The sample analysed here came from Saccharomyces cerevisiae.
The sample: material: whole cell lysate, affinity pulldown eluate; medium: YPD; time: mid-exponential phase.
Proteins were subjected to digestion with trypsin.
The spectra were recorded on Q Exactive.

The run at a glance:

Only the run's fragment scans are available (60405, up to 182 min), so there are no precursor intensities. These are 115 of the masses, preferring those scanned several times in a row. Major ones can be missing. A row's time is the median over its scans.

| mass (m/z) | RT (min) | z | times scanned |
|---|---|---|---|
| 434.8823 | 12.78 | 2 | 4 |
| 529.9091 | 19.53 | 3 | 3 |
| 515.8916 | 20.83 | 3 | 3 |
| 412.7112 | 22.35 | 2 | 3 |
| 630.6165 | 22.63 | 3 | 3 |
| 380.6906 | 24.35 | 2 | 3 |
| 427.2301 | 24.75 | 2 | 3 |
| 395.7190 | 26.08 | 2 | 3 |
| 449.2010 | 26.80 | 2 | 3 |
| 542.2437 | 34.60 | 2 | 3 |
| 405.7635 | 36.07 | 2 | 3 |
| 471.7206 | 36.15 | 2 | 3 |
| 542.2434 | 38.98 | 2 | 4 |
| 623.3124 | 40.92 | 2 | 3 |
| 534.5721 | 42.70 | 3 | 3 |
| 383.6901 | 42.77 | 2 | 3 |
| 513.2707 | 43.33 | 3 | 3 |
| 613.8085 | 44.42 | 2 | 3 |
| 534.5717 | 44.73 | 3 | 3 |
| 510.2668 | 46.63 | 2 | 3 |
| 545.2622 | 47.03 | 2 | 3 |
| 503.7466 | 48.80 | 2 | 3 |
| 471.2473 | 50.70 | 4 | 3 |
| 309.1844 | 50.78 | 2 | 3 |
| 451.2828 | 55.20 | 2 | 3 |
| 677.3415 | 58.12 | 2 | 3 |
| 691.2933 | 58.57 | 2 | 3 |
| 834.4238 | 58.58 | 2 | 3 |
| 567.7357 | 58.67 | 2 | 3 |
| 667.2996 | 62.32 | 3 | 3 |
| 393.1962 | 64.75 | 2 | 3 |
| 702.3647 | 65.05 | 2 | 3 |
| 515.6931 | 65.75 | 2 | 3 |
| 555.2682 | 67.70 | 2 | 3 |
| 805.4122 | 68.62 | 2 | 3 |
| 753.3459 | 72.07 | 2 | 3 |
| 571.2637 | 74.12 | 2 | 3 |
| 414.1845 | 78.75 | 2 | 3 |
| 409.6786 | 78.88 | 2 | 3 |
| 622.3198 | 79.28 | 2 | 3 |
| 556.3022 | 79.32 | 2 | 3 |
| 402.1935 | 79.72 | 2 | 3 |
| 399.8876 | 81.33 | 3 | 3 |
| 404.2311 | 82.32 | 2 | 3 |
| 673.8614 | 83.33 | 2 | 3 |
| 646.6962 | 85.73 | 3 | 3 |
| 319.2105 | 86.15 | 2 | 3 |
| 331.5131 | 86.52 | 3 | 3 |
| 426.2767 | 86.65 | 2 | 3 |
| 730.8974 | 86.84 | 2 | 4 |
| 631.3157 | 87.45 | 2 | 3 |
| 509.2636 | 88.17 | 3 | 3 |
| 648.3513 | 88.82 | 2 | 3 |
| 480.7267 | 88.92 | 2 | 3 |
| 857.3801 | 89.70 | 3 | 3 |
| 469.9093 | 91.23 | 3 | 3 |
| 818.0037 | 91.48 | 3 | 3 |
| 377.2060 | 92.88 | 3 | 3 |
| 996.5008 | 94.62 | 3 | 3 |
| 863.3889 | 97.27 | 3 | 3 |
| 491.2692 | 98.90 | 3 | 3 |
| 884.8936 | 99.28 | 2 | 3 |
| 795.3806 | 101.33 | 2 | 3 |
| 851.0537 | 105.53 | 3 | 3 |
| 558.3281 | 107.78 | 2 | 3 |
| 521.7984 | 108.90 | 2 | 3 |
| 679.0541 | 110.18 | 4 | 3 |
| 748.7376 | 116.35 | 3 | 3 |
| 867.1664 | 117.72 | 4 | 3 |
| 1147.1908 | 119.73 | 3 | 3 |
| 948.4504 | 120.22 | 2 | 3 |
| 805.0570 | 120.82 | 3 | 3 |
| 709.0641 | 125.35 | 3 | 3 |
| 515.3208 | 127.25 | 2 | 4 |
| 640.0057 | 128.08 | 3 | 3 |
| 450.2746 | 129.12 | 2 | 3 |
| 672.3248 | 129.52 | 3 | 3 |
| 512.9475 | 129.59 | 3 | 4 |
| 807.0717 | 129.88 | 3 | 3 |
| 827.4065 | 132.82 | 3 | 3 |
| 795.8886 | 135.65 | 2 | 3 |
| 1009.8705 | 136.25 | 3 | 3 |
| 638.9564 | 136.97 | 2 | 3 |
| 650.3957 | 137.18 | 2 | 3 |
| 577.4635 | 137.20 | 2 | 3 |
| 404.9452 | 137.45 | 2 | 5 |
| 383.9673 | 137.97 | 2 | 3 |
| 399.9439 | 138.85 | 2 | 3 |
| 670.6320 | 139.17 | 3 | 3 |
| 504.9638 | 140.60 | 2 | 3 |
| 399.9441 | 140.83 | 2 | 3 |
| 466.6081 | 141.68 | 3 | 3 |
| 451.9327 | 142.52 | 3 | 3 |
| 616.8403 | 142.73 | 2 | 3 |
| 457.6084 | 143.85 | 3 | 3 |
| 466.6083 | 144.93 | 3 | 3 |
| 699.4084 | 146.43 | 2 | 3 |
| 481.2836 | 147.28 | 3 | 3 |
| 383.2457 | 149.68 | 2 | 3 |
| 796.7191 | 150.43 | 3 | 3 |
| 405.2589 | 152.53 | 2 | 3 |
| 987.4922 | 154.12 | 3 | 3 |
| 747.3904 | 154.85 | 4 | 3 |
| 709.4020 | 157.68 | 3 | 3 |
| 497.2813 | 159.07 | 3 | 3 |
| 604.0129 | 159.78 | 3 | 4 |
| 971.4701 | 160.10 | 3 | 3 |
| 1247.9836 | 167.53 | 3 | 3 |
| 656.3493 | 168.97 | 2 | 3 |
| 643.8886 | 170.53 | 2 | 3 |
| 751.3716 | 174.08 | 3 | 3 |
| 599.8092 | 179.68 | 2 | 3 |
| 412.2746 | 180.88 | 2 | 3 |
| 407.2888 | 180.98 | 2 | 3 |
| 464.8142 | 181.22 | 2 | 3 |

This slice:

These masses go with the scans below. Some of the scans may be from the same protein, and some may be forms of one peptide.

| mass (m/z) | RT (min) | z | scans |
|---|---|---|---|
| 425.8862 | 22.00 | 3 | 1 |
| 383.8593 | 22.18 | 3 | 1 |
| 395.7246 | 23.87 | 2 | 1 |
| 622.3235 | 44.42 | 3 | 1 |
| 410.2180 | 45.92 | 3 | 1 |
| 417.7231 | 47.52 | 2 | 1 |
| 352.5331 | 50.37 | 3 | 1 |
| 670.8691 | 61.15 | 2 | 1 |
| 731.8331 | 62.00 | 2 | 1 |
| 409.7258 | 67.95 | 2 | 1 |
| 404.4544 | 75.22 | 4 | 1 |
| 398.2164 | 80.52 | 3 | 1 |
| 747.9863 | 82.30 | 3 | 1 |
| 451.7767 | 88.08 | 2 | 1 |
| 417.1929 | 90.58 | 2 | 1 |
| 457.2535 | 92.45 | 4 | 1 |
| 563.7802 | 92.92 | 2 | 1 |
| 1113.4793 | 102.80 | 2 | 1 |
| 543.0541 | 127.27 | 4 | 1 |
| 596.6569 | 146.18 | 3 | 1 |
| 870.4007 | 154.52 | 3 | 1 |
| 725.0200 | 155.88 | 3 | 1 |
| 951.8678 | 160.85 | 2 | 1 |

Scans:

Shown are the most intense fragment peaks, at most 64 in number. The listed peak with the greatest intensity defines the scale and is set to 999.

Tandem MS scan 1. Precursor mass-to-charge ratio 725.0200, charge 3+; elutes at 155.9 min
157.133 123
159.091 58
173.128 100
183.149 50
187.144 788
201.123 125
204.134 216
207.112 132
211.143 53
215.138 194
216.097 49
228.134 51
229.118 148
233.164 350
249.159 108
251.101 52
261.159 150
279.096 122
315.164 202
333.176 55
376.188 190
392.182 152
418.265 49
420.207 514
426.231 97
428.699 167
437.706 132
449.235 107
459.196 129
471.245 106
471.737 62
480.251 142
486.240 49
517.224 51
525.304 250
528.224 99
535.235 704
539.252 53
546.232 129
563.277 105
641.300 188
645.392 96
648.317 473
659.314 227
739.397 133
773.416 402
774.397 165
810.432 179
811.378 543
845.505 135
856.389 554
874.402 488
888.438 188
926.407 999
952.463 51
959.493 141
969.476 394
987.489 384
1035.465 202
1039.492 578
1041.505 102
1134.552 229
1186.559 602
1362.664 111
ID: SFSHSINTLFLDYIDSEGK - almost certain
Source protein: Phosphopantothenate--cysteine ligase CAB2 (CAB2, P40506)
Ion assignments: 204.134 y2; 333.176 y3; 420.207 y4; 535.235 y5; 648.317 y6; 811.378 y7; 926.407 y8; 1039.492 y9; 1186.559 y10; 459.196 b4; 546.232 b5; 659.314 b6; 874.402 b8; 437.706 b8^2; 987.489 b9; 1134.552 b10; 1362.664 b12; 315.164 y3-H2O; 517.224 y5-H2O; 528.224 b5-H2O; 641.300 b6-H2O; 856.389 b8-H2O; 428.699 b8-H2O^2; 969.476 b9-H2O; 207.112 a2; 959.493 a9; 173.128 internal-SI-CO; 187.144 internal-TL-CO; 201.123 internal-SI; 215.138 internal-TL; 216.097 internal-NT; 228.134 internal-IN; 229.118 internal-LD; 233.164 internal-LF-CO; 251.101 internal-DY-CO; 261.159 internal-LF; 279.096 internal-DY; 376.188 internal-FLD; 392.182 internal-LDY; 539.252 internal-FLDY

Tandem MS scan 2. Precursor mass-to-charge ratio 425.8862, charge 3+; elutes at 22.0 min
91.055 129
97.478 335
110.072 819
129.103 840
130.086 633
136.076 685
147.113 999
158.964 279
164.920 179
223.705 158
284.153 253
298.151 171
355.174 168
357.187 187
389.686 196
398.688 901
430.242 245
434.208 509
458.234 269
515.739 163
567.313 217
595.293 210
ID: RAETHNSAYVK - almost certain
Source protein: Uncharacterized transporter YHL008C (YHL008C, P38750)
Ion assignments: 147.113 y1; 567.313 y5; 357.187 b3; 458.234 b4; 595.293 b5; 298.151 b5^2; 355.174 b6^2; 398.688 b7^2; 434.208 b8^2; 515.739 b9^2; 129.103 y1-H2O; 130.086 y1-NH3; 389.686 b7-H2O^2; 430.242 a4; 110.072 imm. H; 136.076 imm. Y

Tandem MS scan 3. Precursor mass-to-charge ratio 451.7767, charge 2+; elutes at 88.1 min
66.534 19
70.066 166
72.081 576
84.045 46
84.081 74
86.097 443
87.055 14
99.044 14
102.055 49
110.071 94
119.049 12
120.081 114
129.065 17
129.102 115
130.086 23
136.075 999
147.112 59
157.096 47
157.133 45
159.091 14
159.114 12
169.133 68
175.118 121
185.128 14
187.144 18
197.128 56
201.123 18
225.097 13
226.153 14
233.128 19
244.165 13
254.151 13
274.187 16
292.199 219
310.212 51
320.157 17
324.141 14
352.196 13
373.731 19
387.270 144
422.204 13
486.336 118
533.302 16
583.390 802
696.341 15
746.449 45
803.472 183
ID: VGYPVLVR - almost certain
Source protein: Multifunctional protein URA2 (URA2, P07259)
Ion assignments: 175.118 y1; 274.187 y2; 387.270 y3; 486.336 y4; 583.390 y5; 292.199 y5^2; 746.449 y6; 373.731 y6^2; 803.472 y7; 157.096 b2; 320.157 b3; 129.102 a2; 169.133 internal-PV-CO; 197.128 internal-PV; 310.212 internal-PVL; 70.066 imm. P; 72.081 imm. V; 86.097 imm. L/I; 136.075 imm. Y

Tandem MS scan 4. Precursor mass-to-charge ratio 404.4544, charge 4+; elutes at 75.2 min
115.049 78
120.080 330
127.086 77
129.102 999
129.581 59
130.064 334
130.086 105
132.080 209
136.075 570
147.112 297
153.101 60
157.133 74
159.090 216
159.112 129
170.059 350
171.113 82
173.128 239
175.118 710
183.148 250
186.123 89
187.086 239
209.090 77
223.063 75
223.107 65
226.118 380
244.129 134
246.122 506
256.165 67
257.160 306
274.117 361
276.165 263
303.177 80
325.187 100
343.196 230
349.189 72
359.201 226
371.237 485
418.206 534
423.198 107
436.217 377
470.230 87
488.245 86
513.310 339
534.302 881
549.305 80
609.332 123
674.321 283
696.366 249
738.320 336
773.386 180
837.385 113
ID: KGYSVDKVWEM(ox)TR - almost certain
Source protein: Multifunctional protein URA2 (URA2, P07259)
Ion assignments: 175.118 y1; 276.165 y2; 423.198 y3; 738.320 y5; 837.385 y6; 186.123 b2; 349.189 b3; 436.217 b4; 129.581 y2-H2O^2; 359.201 y3-CH4SO; 488.245 y4-CH4SO; 674.321 y5-CH4SO; 773.386 y6-CH4SO; 418.206 b4-H2O; 343.196 internal-VDK; 136.075 imm. Y; 159.090 imm. W

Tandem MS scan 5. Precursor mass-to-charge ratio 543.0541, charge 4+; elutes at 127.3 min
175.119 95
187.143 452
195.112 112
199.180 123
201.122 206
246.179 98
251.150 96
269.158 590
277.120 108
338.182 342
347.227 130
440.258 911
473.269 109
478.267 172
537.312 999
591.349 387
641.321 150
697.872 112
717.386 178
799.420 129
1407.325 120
ID: SIHITGVSNKEDLALIMTVK - highly likely
Source protein: Multifunctional protein URA2 (URA2, P07259)
Ion assignments: 246.179 y2; 347.227 y3; 478.267 y4; 591.349 y5; 201.122 b2; 338.182 b3; 641.321 b12^2

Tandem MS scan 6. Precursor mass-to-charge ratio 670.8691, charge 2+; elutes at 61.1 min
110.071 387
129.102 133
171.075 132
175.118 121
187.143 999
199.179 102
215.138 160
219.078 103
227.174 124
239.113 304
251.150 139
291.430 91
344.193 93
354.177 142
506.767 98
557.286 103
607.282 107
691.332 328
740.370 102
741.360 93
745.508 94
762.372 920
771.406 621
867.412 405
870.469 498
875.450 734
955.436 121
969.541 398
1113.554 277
ID: IITHLAENVSSR as its M+1 isotope - almost certain
Source protein: Uncharacterized transporter YHL008C (YHL008C, P38750)
Ion assignments: 175.118 y1; 691.332 y6; 762.372 y7; 875.450 y8; 506.767 y9^2; 1113.554 y10; 557.286 y10^2; 227.174 b2; 199.179 a2; 187.143 internal-IT-CO; 215.138 internal-IT; 239.113 internal-TH; 251.150 internal-HL; 110.071 imm. H

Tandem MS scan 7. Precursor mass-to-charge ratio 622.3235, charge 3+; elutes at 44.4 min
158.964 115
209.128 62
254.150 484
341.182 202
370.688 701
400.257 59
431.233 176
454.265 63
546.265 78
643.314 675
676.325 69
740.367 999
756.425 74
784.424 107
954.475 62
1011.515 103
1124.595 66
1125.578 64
ID: RQTKYFSTIAYTETR - about even
Source protein: Putative uncharacterized protein YOR008W-B (YOR008W-B, P0C5Q9), if the peptide is right
Ion assignments: 740.367 y6; 370.688 y6^2; 954.475 y8; 676.325 y11^2

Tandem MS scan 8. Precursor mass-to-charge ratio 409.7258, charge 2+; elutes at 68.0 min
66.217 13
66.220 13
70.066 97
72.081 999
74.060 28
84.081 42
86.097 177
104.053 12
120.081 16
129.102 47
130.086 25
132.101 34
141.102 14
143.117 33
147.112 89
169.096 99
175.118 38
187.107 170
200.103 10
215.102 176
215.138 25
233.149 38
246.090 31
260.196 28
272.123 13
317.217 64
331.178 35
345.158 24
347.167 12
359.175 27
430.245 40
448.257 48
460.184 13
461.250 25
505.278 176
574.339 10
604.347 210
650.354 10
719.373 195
ID: VDVGMGIK - almost certain
Source protein: Multifunctional protein URA2 (URA2, P07259)
Ion assignments: 147.112 y1; 260.196 y2; 317.217 y3; 448.257 y4; 505.278 y5; 604.347 y6; 719.373 y7; 215.102 b2; 129.102 y1-H2O; 130.086 y1-NH3; 430.245 y4-H2O; 187.107 a2; 246.090 internal-GMG; 272.123 internal-DVG; 345.158 internal-VGMG; 359.175 internal-GMGI; 72.081 imm. V; 84.081 imm. K-NH3; 86.097 imm. L/I; 104.053 imm. M

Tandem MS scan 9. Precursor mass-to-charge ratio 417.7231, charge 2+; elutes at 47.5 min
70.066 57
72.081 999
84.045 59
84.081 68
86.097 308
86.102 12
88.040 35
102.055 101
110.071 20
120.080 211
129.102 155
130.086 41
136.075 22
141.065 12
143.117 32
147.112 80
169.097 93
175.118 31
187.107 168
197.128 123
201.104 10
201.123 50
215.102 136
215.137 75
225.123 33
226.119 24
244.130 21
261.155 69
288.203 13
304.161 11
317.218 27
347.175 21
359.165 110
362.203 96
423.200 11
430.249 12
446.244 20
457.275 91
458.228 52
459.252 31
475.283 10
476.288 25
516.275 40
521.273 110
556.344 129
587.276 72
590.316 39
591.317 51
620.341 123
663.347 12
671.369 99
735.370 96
Relative to scan 8, the neutral mass is about 15.99 Da heavier. Recurring here: scan 8's b2, y1 and y3. Moved by the same mass: that scan's y5 to 521.273, y6 to 620.341, y7 to 735.370.
ID: VDVGM(ox)GIK - almost certain
Source protein: Multifunctional protein URA2 (URA2, P07259)
Ion assignments: 147.112 y1; 317.218 y3; 521.273 y5; 620.341 y6; 735.370 y7; 215.102 b2; 129.102 y1-H2O; 130.086 y1-NH3; 446.244 y4-H2O; 457.275 y5-CH4SO; 556.344 y6-CH4SO; 671.369 y7-CH4SO; 187.107 a2; 72.081 imm. V; 84.081 imm. K-NH3; 86.097 imm. L/I; 88.040 imm. D
Another precursor seems to contribute: RSDVEFGPTNK [z=3] - 261.155 y2; 359.165 b3; 362.203 y3; 459.252 y4; 516.275 y5; 587.276 b5; 663.347 y6

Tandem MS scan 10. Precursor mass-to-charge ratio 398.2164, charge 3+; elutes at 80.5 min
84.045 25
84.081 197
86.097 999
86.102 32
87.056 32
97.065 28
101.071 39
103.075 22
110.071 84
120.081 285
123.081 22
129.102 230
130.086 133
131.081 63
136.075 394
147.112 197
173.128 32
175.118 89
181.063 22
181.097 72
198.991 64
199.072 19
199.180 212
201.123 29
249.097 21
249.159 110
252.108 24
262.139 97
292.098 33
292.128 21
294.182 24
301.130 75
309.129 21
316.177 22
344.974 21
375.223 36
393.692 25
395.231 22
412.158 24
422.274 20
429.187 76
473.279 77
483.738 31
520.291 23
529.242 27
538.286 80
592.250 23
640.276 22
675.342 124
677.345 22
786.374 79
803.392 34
ID: LLYQHYLDK - almost certain
Source protein: Protein RER1 (RER1, P25560)
Ion assignments: 147.112 y1; 262.139 y2; 375.223 y3; 538.286 y4; 675.342 y5; 483.738 y7^2; 129.102 y1-H2O; 130.086 y1-NH3; 786.374 y6-NH3; 393.692 y6-NH3^2; 199.180 a2; 292.128 internal-YQ; 301.130 internal-HY; 429.187 internal-YQH; 529.242 internal-HYLD; 592.250 internal-YQHY; 84.045 imm. Q-NH3; 84.081 imm. K-NH3; 86.097 imm. L/I; 101.071 imm. Q; 110.071 imm. H; 136.075 imm. Y

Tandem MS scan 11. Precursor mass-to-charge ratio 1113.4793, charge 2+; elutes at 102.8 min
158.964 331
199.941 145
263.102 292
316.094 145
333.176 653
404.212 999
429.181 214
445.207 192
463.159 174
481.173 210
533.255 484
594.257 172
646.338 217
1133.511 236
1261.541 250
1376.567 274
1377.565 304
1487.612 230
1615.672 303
ID: FDMSLQQDEENNELEAGEK - almost certain
Source protein: Protein RER1 (RER1, P25560)
Ion assignments: 333.176 y3; 404.212 y4; 533.255 y5; 646.338 y6; 1261.541 y11; 1376.567 y12; 263.102 b2; 481.173 b4; 594.257 b5; 1487.612 y13-NH3; 1615.672 y14-NH3; 463.159 b4-H2O; 1377.565 y12 isotope

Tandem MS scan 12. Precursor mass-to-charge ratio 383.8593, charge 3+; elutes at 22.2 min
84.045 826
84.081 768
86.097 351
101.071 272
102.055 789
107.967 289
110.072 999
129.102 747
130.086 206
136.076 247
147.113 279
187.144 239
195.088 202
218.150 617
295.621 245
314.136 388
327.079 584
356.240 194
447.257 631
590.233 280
ID: HGHEELTQAK - almost certain
Source protein: Heat shock protein 104 (HSP104, P31539)
Ion assignments: 147.113 y1; 218.150 y2; 447.257 y4; 195.088 b2; 590.233 b5; 295.621 b5^2; 129.102 y1-H2O; 130.086 y1-NH3; 314.136 b3-H2O; 84.045 imm. E-H2O; 84.081 imm. K-NH3; 86.097 imm. L/I; 101.071 imm. Q; 102.055 imm. E; 110.072 imm. H

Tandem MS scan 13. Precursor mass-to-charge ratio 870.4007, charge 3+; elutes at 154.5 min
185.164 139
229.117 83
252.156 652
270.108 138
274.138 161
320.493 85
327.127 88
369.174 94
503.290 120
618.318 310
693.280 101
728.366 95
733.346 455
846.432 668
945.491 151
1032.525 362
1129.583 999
ID: EDYDGLFISNGPGDPSVLDDLSQR - highly likely
Source protein: Multifunctional protein URA2 (URA2, P07259)
Ion assignments: 503.290 y4; 618.318 y5; 733.346 y6; 846.432 y7; 945.491 y8; 1032.525 y9; 1129.583 y10; 728.366 y14^2; 693.280 b6; 229.117 internal-LD; 270.108 internal-PGD; 327.127 internal-GPGD

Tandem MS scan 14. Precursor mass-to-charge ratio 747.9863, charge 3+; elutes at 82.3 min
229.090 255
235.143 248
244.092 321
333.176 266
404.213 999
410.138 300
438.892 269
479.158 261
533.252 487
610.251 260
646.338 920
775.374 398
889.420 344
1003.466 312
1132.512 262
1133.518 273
Against scan 11, this peptide measures about 15.99 Da heavier. Shared peaks include scan 11's y3, y4, y5 and y6. Shifted by that mass: scan 11's b5 to 610.251.
ID: FDM(ox)SLQQDEENNELEAGEK - almost certain
Source protein: Protein RER1 (RER1, P25560)
Ion assignments: 333.176 y3; 404.213 y4; 533.252 y5; 646.338 y6; 775.374 y7; 889.420 y8; 1003.466 y9; 1132.512 y10; 410.138 b3; 610.251 b5; 479.158 b4-H2O; 244.092 internal-QD; 1133.518 y10 isotope

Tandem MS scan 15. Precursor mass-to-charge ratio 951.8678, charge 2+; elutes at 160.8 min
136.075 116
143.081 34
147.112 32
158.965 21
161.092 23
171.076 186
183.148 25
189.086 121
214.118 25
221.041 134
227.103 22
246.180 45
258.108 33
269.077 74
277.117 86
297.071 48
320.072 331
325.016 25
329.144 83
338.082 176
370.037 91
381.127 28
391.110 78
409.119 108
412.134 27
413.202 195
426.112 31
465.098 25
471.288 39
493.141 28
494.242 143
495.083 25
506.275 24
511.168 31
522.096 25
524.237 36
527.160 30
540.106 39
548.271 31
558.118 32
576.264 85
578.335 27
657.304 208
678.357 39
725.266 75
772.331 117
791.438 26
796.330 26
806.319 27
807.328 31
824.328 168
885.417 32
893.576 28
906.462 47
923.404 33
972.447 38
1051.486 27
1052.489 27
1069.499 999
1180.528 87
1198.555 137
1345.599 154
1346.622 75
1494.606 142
ID: STC(mmts)AC(mmts)FEPSLDYC(mmts)VVK - almost certain
Source protein: Multifunctional protein URA2 (URA2, P07259)
Ion assignments: 147.112 y1; 246.180 y2; 494.242 y4; 657.304 y5; 772.331 y6; 885.417 y7; 972.447 y8; 1069.499 y9; 1345.599 y11; 1494.606 y12; 189.086 b2; 338.082 b3; 409.119 b4; 558.118 b5; 1051.486 y9-H2O; 1180.528 y10-H2O; 171.076 b2-H2O; 320.072 b3-H2O; 391.110 b4-H2O; 540.106 b5-H2O; 161.092 a2; 221.041 internal-C(mmts)A; 227.103 internal-EP; 269.077 internal-C(mmts)F-CO; 277.117 internal-FE; 297.071 internal-C(mmts)F; 370.037 internal-C(mmts)AC(mmts); 412.134 internal-YC(mmts)V; 413.202 internal-PSLD; 426.112 internal-C(mmts)FE; 527.160 internal-DYC(mmts)V; 576.264 internal-PSLDY; 136.075 imm. Y; 1052.489 y9-H2O isotope

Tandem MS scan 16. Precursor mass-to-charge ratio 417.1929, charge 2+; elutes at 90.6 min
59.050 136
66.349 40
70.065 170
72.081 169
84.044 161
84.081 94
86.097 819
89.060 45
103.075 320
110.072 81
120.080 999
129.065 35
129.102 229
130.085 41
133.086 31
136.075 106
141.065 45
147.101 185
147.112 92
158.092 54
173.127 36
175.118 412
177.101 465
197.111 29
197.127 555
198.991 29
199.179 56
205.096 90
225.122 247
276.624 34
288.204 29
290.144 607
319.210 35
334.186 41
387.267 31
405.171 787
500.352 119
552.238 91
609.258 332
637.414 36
ID: (pyro)-QLGFDDR - almost certain
Source protein: Multifunctional protein URA2 (URA2, P07259)
Ion assignments: 175.118 y1; 290.144 y2; 405.171 y3; 552.238 y4; 276.624 y4^2; 609.258 y5; 225.122 b2; 158.092 y1-NH3; 84.044 a1; 197.127 a2; 177.101 internal-GF-CO; 205.096 internal-GF; 86.097 imm. L/I; 120.080 imm. F

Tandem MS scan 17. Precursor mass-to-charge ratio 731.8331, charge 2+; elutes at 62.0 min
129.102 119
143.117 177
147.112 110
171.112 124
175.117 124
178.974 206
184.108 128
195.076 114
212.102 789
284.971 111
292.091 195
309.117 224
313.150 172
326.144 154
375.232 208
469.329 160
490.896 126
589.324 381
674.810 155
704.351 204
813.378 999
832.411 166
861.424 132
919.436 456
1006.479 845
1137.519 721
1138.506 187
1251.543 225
ID: NPNMSSQDVDLSR - almost certain
Source protein: Carrier protein YMC2, mitochondrial (YMC2, P38087)
Ion assignments: 175.117 y1; 375.232 y3; 589.324 y5; 704.351 y6; 832.411 y7; 919.436 y8; 1006.479 y9; 1137.519 y10; 1251.543 y11; 674.810 y12^2; 212.102 b2; 326.144 b3; 195.076 b2-NH3; 309.117 b3-NH3; 184.108 a2

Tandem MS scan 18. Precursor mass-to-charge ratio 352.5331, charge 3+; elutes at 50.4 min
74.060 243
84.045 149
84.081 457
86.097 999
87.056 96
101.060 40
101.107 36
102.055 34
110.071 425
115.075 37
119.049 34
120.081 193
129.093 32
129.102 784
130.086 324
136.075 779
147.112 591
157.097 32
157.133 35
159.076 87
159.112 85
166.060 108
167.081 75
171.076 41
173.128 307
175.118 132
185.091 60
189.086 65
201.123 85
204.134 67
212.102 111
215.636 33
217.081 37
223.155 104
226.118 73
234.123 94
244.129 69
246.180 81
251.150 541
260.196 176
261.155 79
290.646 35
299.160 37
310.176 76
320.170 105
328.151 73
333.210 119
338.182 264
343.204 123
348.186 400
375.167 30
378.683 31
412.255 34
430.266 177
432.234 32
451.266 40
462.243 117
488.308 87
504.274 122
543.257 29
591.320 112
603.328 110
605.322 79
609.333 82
ID: SIHITGVSNK - almost certain
Source protein: Multifunctional protein URA2 (URA2, P07259)
Ion assignments: 147.112 y1; 74.060 y1^2; 261.155 y2; 348.186 y3; 504.274 y5; 605.322 y6; 201.123 b2; 338.182 b3; 451.266 b4; 609.333 b6; 129.102 y1-H2O; 130.086 y1-NH3; 244.129 y2-NH3; 320.170 b3-H2O; 591.320 b6-H2O; 173.128 a2; 157.097 internal-GV; 159.076 internal-TG; 223.155 internal-IH-CO; 251.150 internal-IH; 84.081 imm. K-NH3; 86.097 imm. L/I; 87.056 imm. N; 101.107 imm. K; 110.071 imm. H

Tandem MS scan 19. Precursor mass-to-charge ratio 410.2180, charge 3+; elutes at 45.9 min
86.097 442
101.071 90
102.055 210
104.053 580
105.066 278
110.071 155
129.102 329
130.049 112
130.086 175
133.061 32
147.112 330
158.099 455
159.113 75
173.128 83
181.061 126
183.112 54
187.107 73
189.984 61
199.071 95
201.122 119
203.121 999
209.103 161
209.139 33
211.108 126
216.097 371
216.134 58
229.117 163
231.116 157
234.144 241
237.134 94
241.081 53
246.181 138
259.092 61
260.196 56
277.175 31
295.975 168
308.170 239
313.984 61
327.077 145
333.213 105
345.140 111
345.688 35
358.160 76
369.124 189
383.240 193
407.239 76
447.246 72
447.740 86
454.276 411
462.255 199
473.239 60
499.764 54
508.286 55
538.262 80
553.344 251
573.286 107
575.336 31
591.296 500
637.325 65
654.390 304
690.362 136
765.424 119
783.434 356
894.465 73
ID: MVSQETVAHVK - almost certain
Source protein: Glutaredoxin-2 (GRX2, P17695)
Ion assignments: 147.112 y1; 246.181 y2; 383.240 y3; 454.276 y4; 553.344 y5; 277.175 y5^2; 654.390 y6; 783.434 y7; 499.764 y9^2; 231.116 b2; 129.102 y1-H2O; 130.086 y1-NH3; 765.424 y7-H2O; 894.465 y8-NH3; 447.246 y8-H2O^2; 447.740 y8-NH3^2; 203.121 a2; 159.113 internal-VS-CO; 173.128 internal-TV-CO; 183.112 internal-TV-H2O; 187.107 internal-VS; 201.122 internal-TV; 209.103 internal-AH; 209.139 internal-HV-CO; 216.097 internal-SQ; 237.134 internal-HV; 308.170 internal-VAH; 345.140 internal-SQE; 407.239 internal-VAHV; 101.071 imm. Q; 102.055 imm. E; 104.053 imm. M; 110.071 imm. H

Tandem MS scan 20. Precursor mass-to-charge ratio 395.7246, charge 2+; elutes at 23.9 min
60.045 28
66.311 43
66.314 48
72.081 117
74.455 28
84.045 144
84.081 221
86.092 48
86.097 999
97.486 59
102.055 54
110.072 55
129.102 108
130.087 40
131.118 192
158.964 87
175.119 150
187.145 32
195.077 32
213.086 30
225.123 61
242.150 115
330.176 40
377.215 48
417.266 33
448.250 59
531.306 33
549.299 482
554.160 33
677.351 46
ID: LQTATTR - almost certain
Source protein: Carrier protein YMC2, mitochondrial (YMC2, P38087)
Ion assignments: 175.119 y1; 377.215 y3; 448.250 y4; 549.299 y5; 677.351 y6; 242.150 b2; 330.176 y6-H2O^2; 225.123 b2-NH3; 84.045 imm. Q-NH3; 86.097 imm. L/I

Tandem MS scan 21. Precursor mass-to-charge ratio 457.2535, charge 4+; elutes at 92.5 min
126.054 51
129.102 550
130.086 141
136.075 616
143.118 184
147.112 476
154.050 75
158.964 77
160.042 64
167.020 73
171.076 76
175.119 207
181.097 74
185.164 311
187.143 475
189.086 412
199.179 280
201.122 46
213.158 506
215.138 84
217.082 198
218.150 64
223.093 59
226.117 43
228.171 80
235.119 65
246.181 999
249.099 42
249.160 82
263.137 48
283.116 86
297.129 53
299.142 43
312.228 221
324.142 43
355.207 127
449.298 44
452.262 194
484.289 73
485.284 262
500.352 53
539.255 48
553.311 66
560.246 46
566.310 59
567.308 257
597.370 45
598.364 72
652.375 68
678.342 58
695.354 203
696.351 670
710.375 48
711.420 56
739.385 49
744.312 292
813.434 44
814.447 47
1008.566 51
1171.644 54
ID: LLYQHYLDKVTPHAK - almost certain
Source protein: Protein RER1 (RER1, P25560)
Ion assignments: 147.112 y1; 218.150 y2; 355.207 y3; 452.262 y4; 553.311 y5; 652.375 y6; 1171.644 y10; 129.102 y1-H2O; 130.086 y1-NH3; 201.122 y2-NH3; 710.375 y12-NH3^2; 199.179 a2; 136.075 imm. Y

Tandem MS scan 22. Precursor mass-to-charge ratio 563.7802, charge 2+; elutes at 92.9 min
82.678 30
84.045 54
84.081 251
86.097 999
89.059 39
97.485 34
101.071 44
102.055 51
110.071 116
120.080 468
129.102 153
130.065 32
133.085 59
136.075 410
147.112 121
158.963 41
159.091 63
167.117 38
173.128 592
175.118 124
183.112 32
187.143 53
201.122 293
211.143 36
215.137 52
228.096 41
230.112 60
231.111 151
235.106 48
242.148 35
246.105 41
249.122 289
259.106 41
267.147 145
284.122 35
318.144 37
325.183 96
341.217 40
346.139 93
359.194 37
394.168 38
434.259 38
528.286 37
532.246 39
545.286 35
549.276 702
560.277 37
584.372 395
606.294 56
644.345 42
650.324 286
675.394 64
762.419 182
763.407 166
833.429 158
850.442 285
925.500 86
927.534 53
ID: EFSLTPYNR - almost certain
Source protein: Phosphopantothenate--cysteine ligase CAB2 (CAB2, P40506)
Ion assignments: 175.118 y1; 549.276 y4; 650.324 y5; 763.407 y6; 850.442 y7; 532.246 y4-NH3; 259.106 b2-H2O; 346.139 b3-H2O; 102.055 a1; 249.122 a2; 173.128 internal-SL-CO; 183.112 internal-SL-H2O; 187.143 internal-LT-CO; 201.122 internal-SL; 215.137 internal-LT; 235.106 internal-FS; 84.045 imm. E-H2O; 86.097 imm. L/I; 120.080 imm. F; 136.075 imm. Y

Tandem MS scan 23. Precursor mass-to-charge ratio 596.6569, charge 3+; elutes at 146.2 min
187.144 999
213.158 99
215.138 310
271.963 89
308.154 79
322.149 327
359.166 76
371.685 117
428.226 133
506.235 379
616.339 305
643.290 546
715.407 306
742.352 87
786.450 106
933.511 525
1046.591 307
ID: RSDFHVLFAVAQELR - almost certain
Source protein: Multifunctional protein URA2 (URA2, P07259)
Ion assignments: 616.339 y5; 715.407 y6; 786.450 y7; 933.511 y8; 1046.591 y9; 359.166 b3; 506.235 b4; 643.290 b5; 322.149 b5^2; 742.352 b6; 371.685 b6^2; 428.226 b7^2; 213.158 internal-VL

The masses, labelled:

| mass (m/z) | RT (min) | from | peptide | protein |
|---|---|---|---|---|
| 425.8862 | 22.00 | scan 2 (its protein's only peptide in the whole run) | RAETHNSAYVK | YHL008C (rests on one peptide) |
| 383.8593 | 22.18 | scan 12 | HGHEELTQAK | HSP104 |
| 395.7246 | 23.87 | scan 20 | LQTATTR | YMC2 |
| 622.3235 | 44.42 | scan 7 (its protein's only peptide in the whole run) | RQTKYFSTIAYTETR (uncertain) | YOR008W-B, if the peptide is right (rests on one peptide) |
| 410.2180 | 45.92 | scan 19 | MVSQETVAHVK | GRX2 |
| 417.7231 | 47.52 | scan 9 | VDVGM(ox)GIK | URA2 |
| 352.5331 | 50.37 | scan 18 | SIHITGVSNK | URA2 |
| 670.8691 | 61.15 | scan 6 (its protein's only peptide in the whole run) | IITHLAENVSSR as its M+1 isotope | YHL008C (rests on one peptide) |
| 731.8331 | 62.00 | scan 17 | NPNMSSQDVDLSR | YMC2 |
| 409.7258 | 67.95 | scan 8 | VDVGMGIK | URA2 |
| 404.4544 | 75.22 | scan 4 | KGYSVDKVWEM(ox)TR | URA2 |
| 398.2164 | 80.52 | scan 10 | LLYQHYLDK | RER1 |
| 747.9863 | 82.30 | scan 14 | FDM(ox)SLQQDEENNELEAGEK | RER1 |
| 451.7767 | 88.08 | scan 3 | VGYPVLVR | URA2 |
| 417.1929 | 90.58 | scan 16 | (pyro)-QLGFDDR | URA2 |
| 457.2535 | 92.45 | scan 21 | LLYQHYLDKVTPHAK | RER1 |
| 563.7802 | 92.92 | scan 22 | EFSLTPYNR | CAB2 |
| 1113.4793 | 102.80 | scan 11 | FDMSLQQDEENNELEAGEK | RER1 |
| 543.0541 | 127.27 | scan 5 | SIHITGVSNKEDLALIMTVK | URA2 |
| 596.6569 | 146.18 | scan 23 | RSDFHVLFAVAQELR | URA2 |
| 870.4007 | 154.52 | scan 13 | EDYDGLFISNGPGDPSVLDDLSQR | URA2 |
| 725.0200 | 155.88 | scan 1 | SFSHSINTLFLDYIDSEGK | CAB2 |
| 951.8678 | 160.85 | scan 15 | STC(mmts)AC(mmts)FEPSLDYC(mmts)VVK | URA2 |

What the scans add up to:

- Scans 1 and 22: 2 peptides of Phosphopantothenate--cysteine ligase CAB2 (CAB2, P40506). These scans cover residues 124-151 of its 365 residues.
- Scans 2 and 6: 2 peptides of Uncharacterized transporter YHL008C (YHL008C, P38750). These scans cover residues 443-453 and 497-508 of its 627 residues.
- Scans 3, 4, 5, 8, 9, 13, 15, 16, 18 and 23: 9 peptides of Multifunctional protein URA2 (URA2, P07259). These scans cover residues 263-286, 768-783, 865-877, 915-921, 1128-1135, 1651-1670, 1734-1741 and 1921-1935 of its 2214 residues.
- Scans 10, 11, 14 and 21: 3 peptides of Protein RER1 (RER1, P25560). These scans cover residues 26-40 and 86-104 of its 188 residues.
- Scans 17 and 20: 2 peptides of Carrier protein YMC2, mitochondrial (YMC2, P38087). These scans cover residues 62-68 and 124-136 of its 329 residues.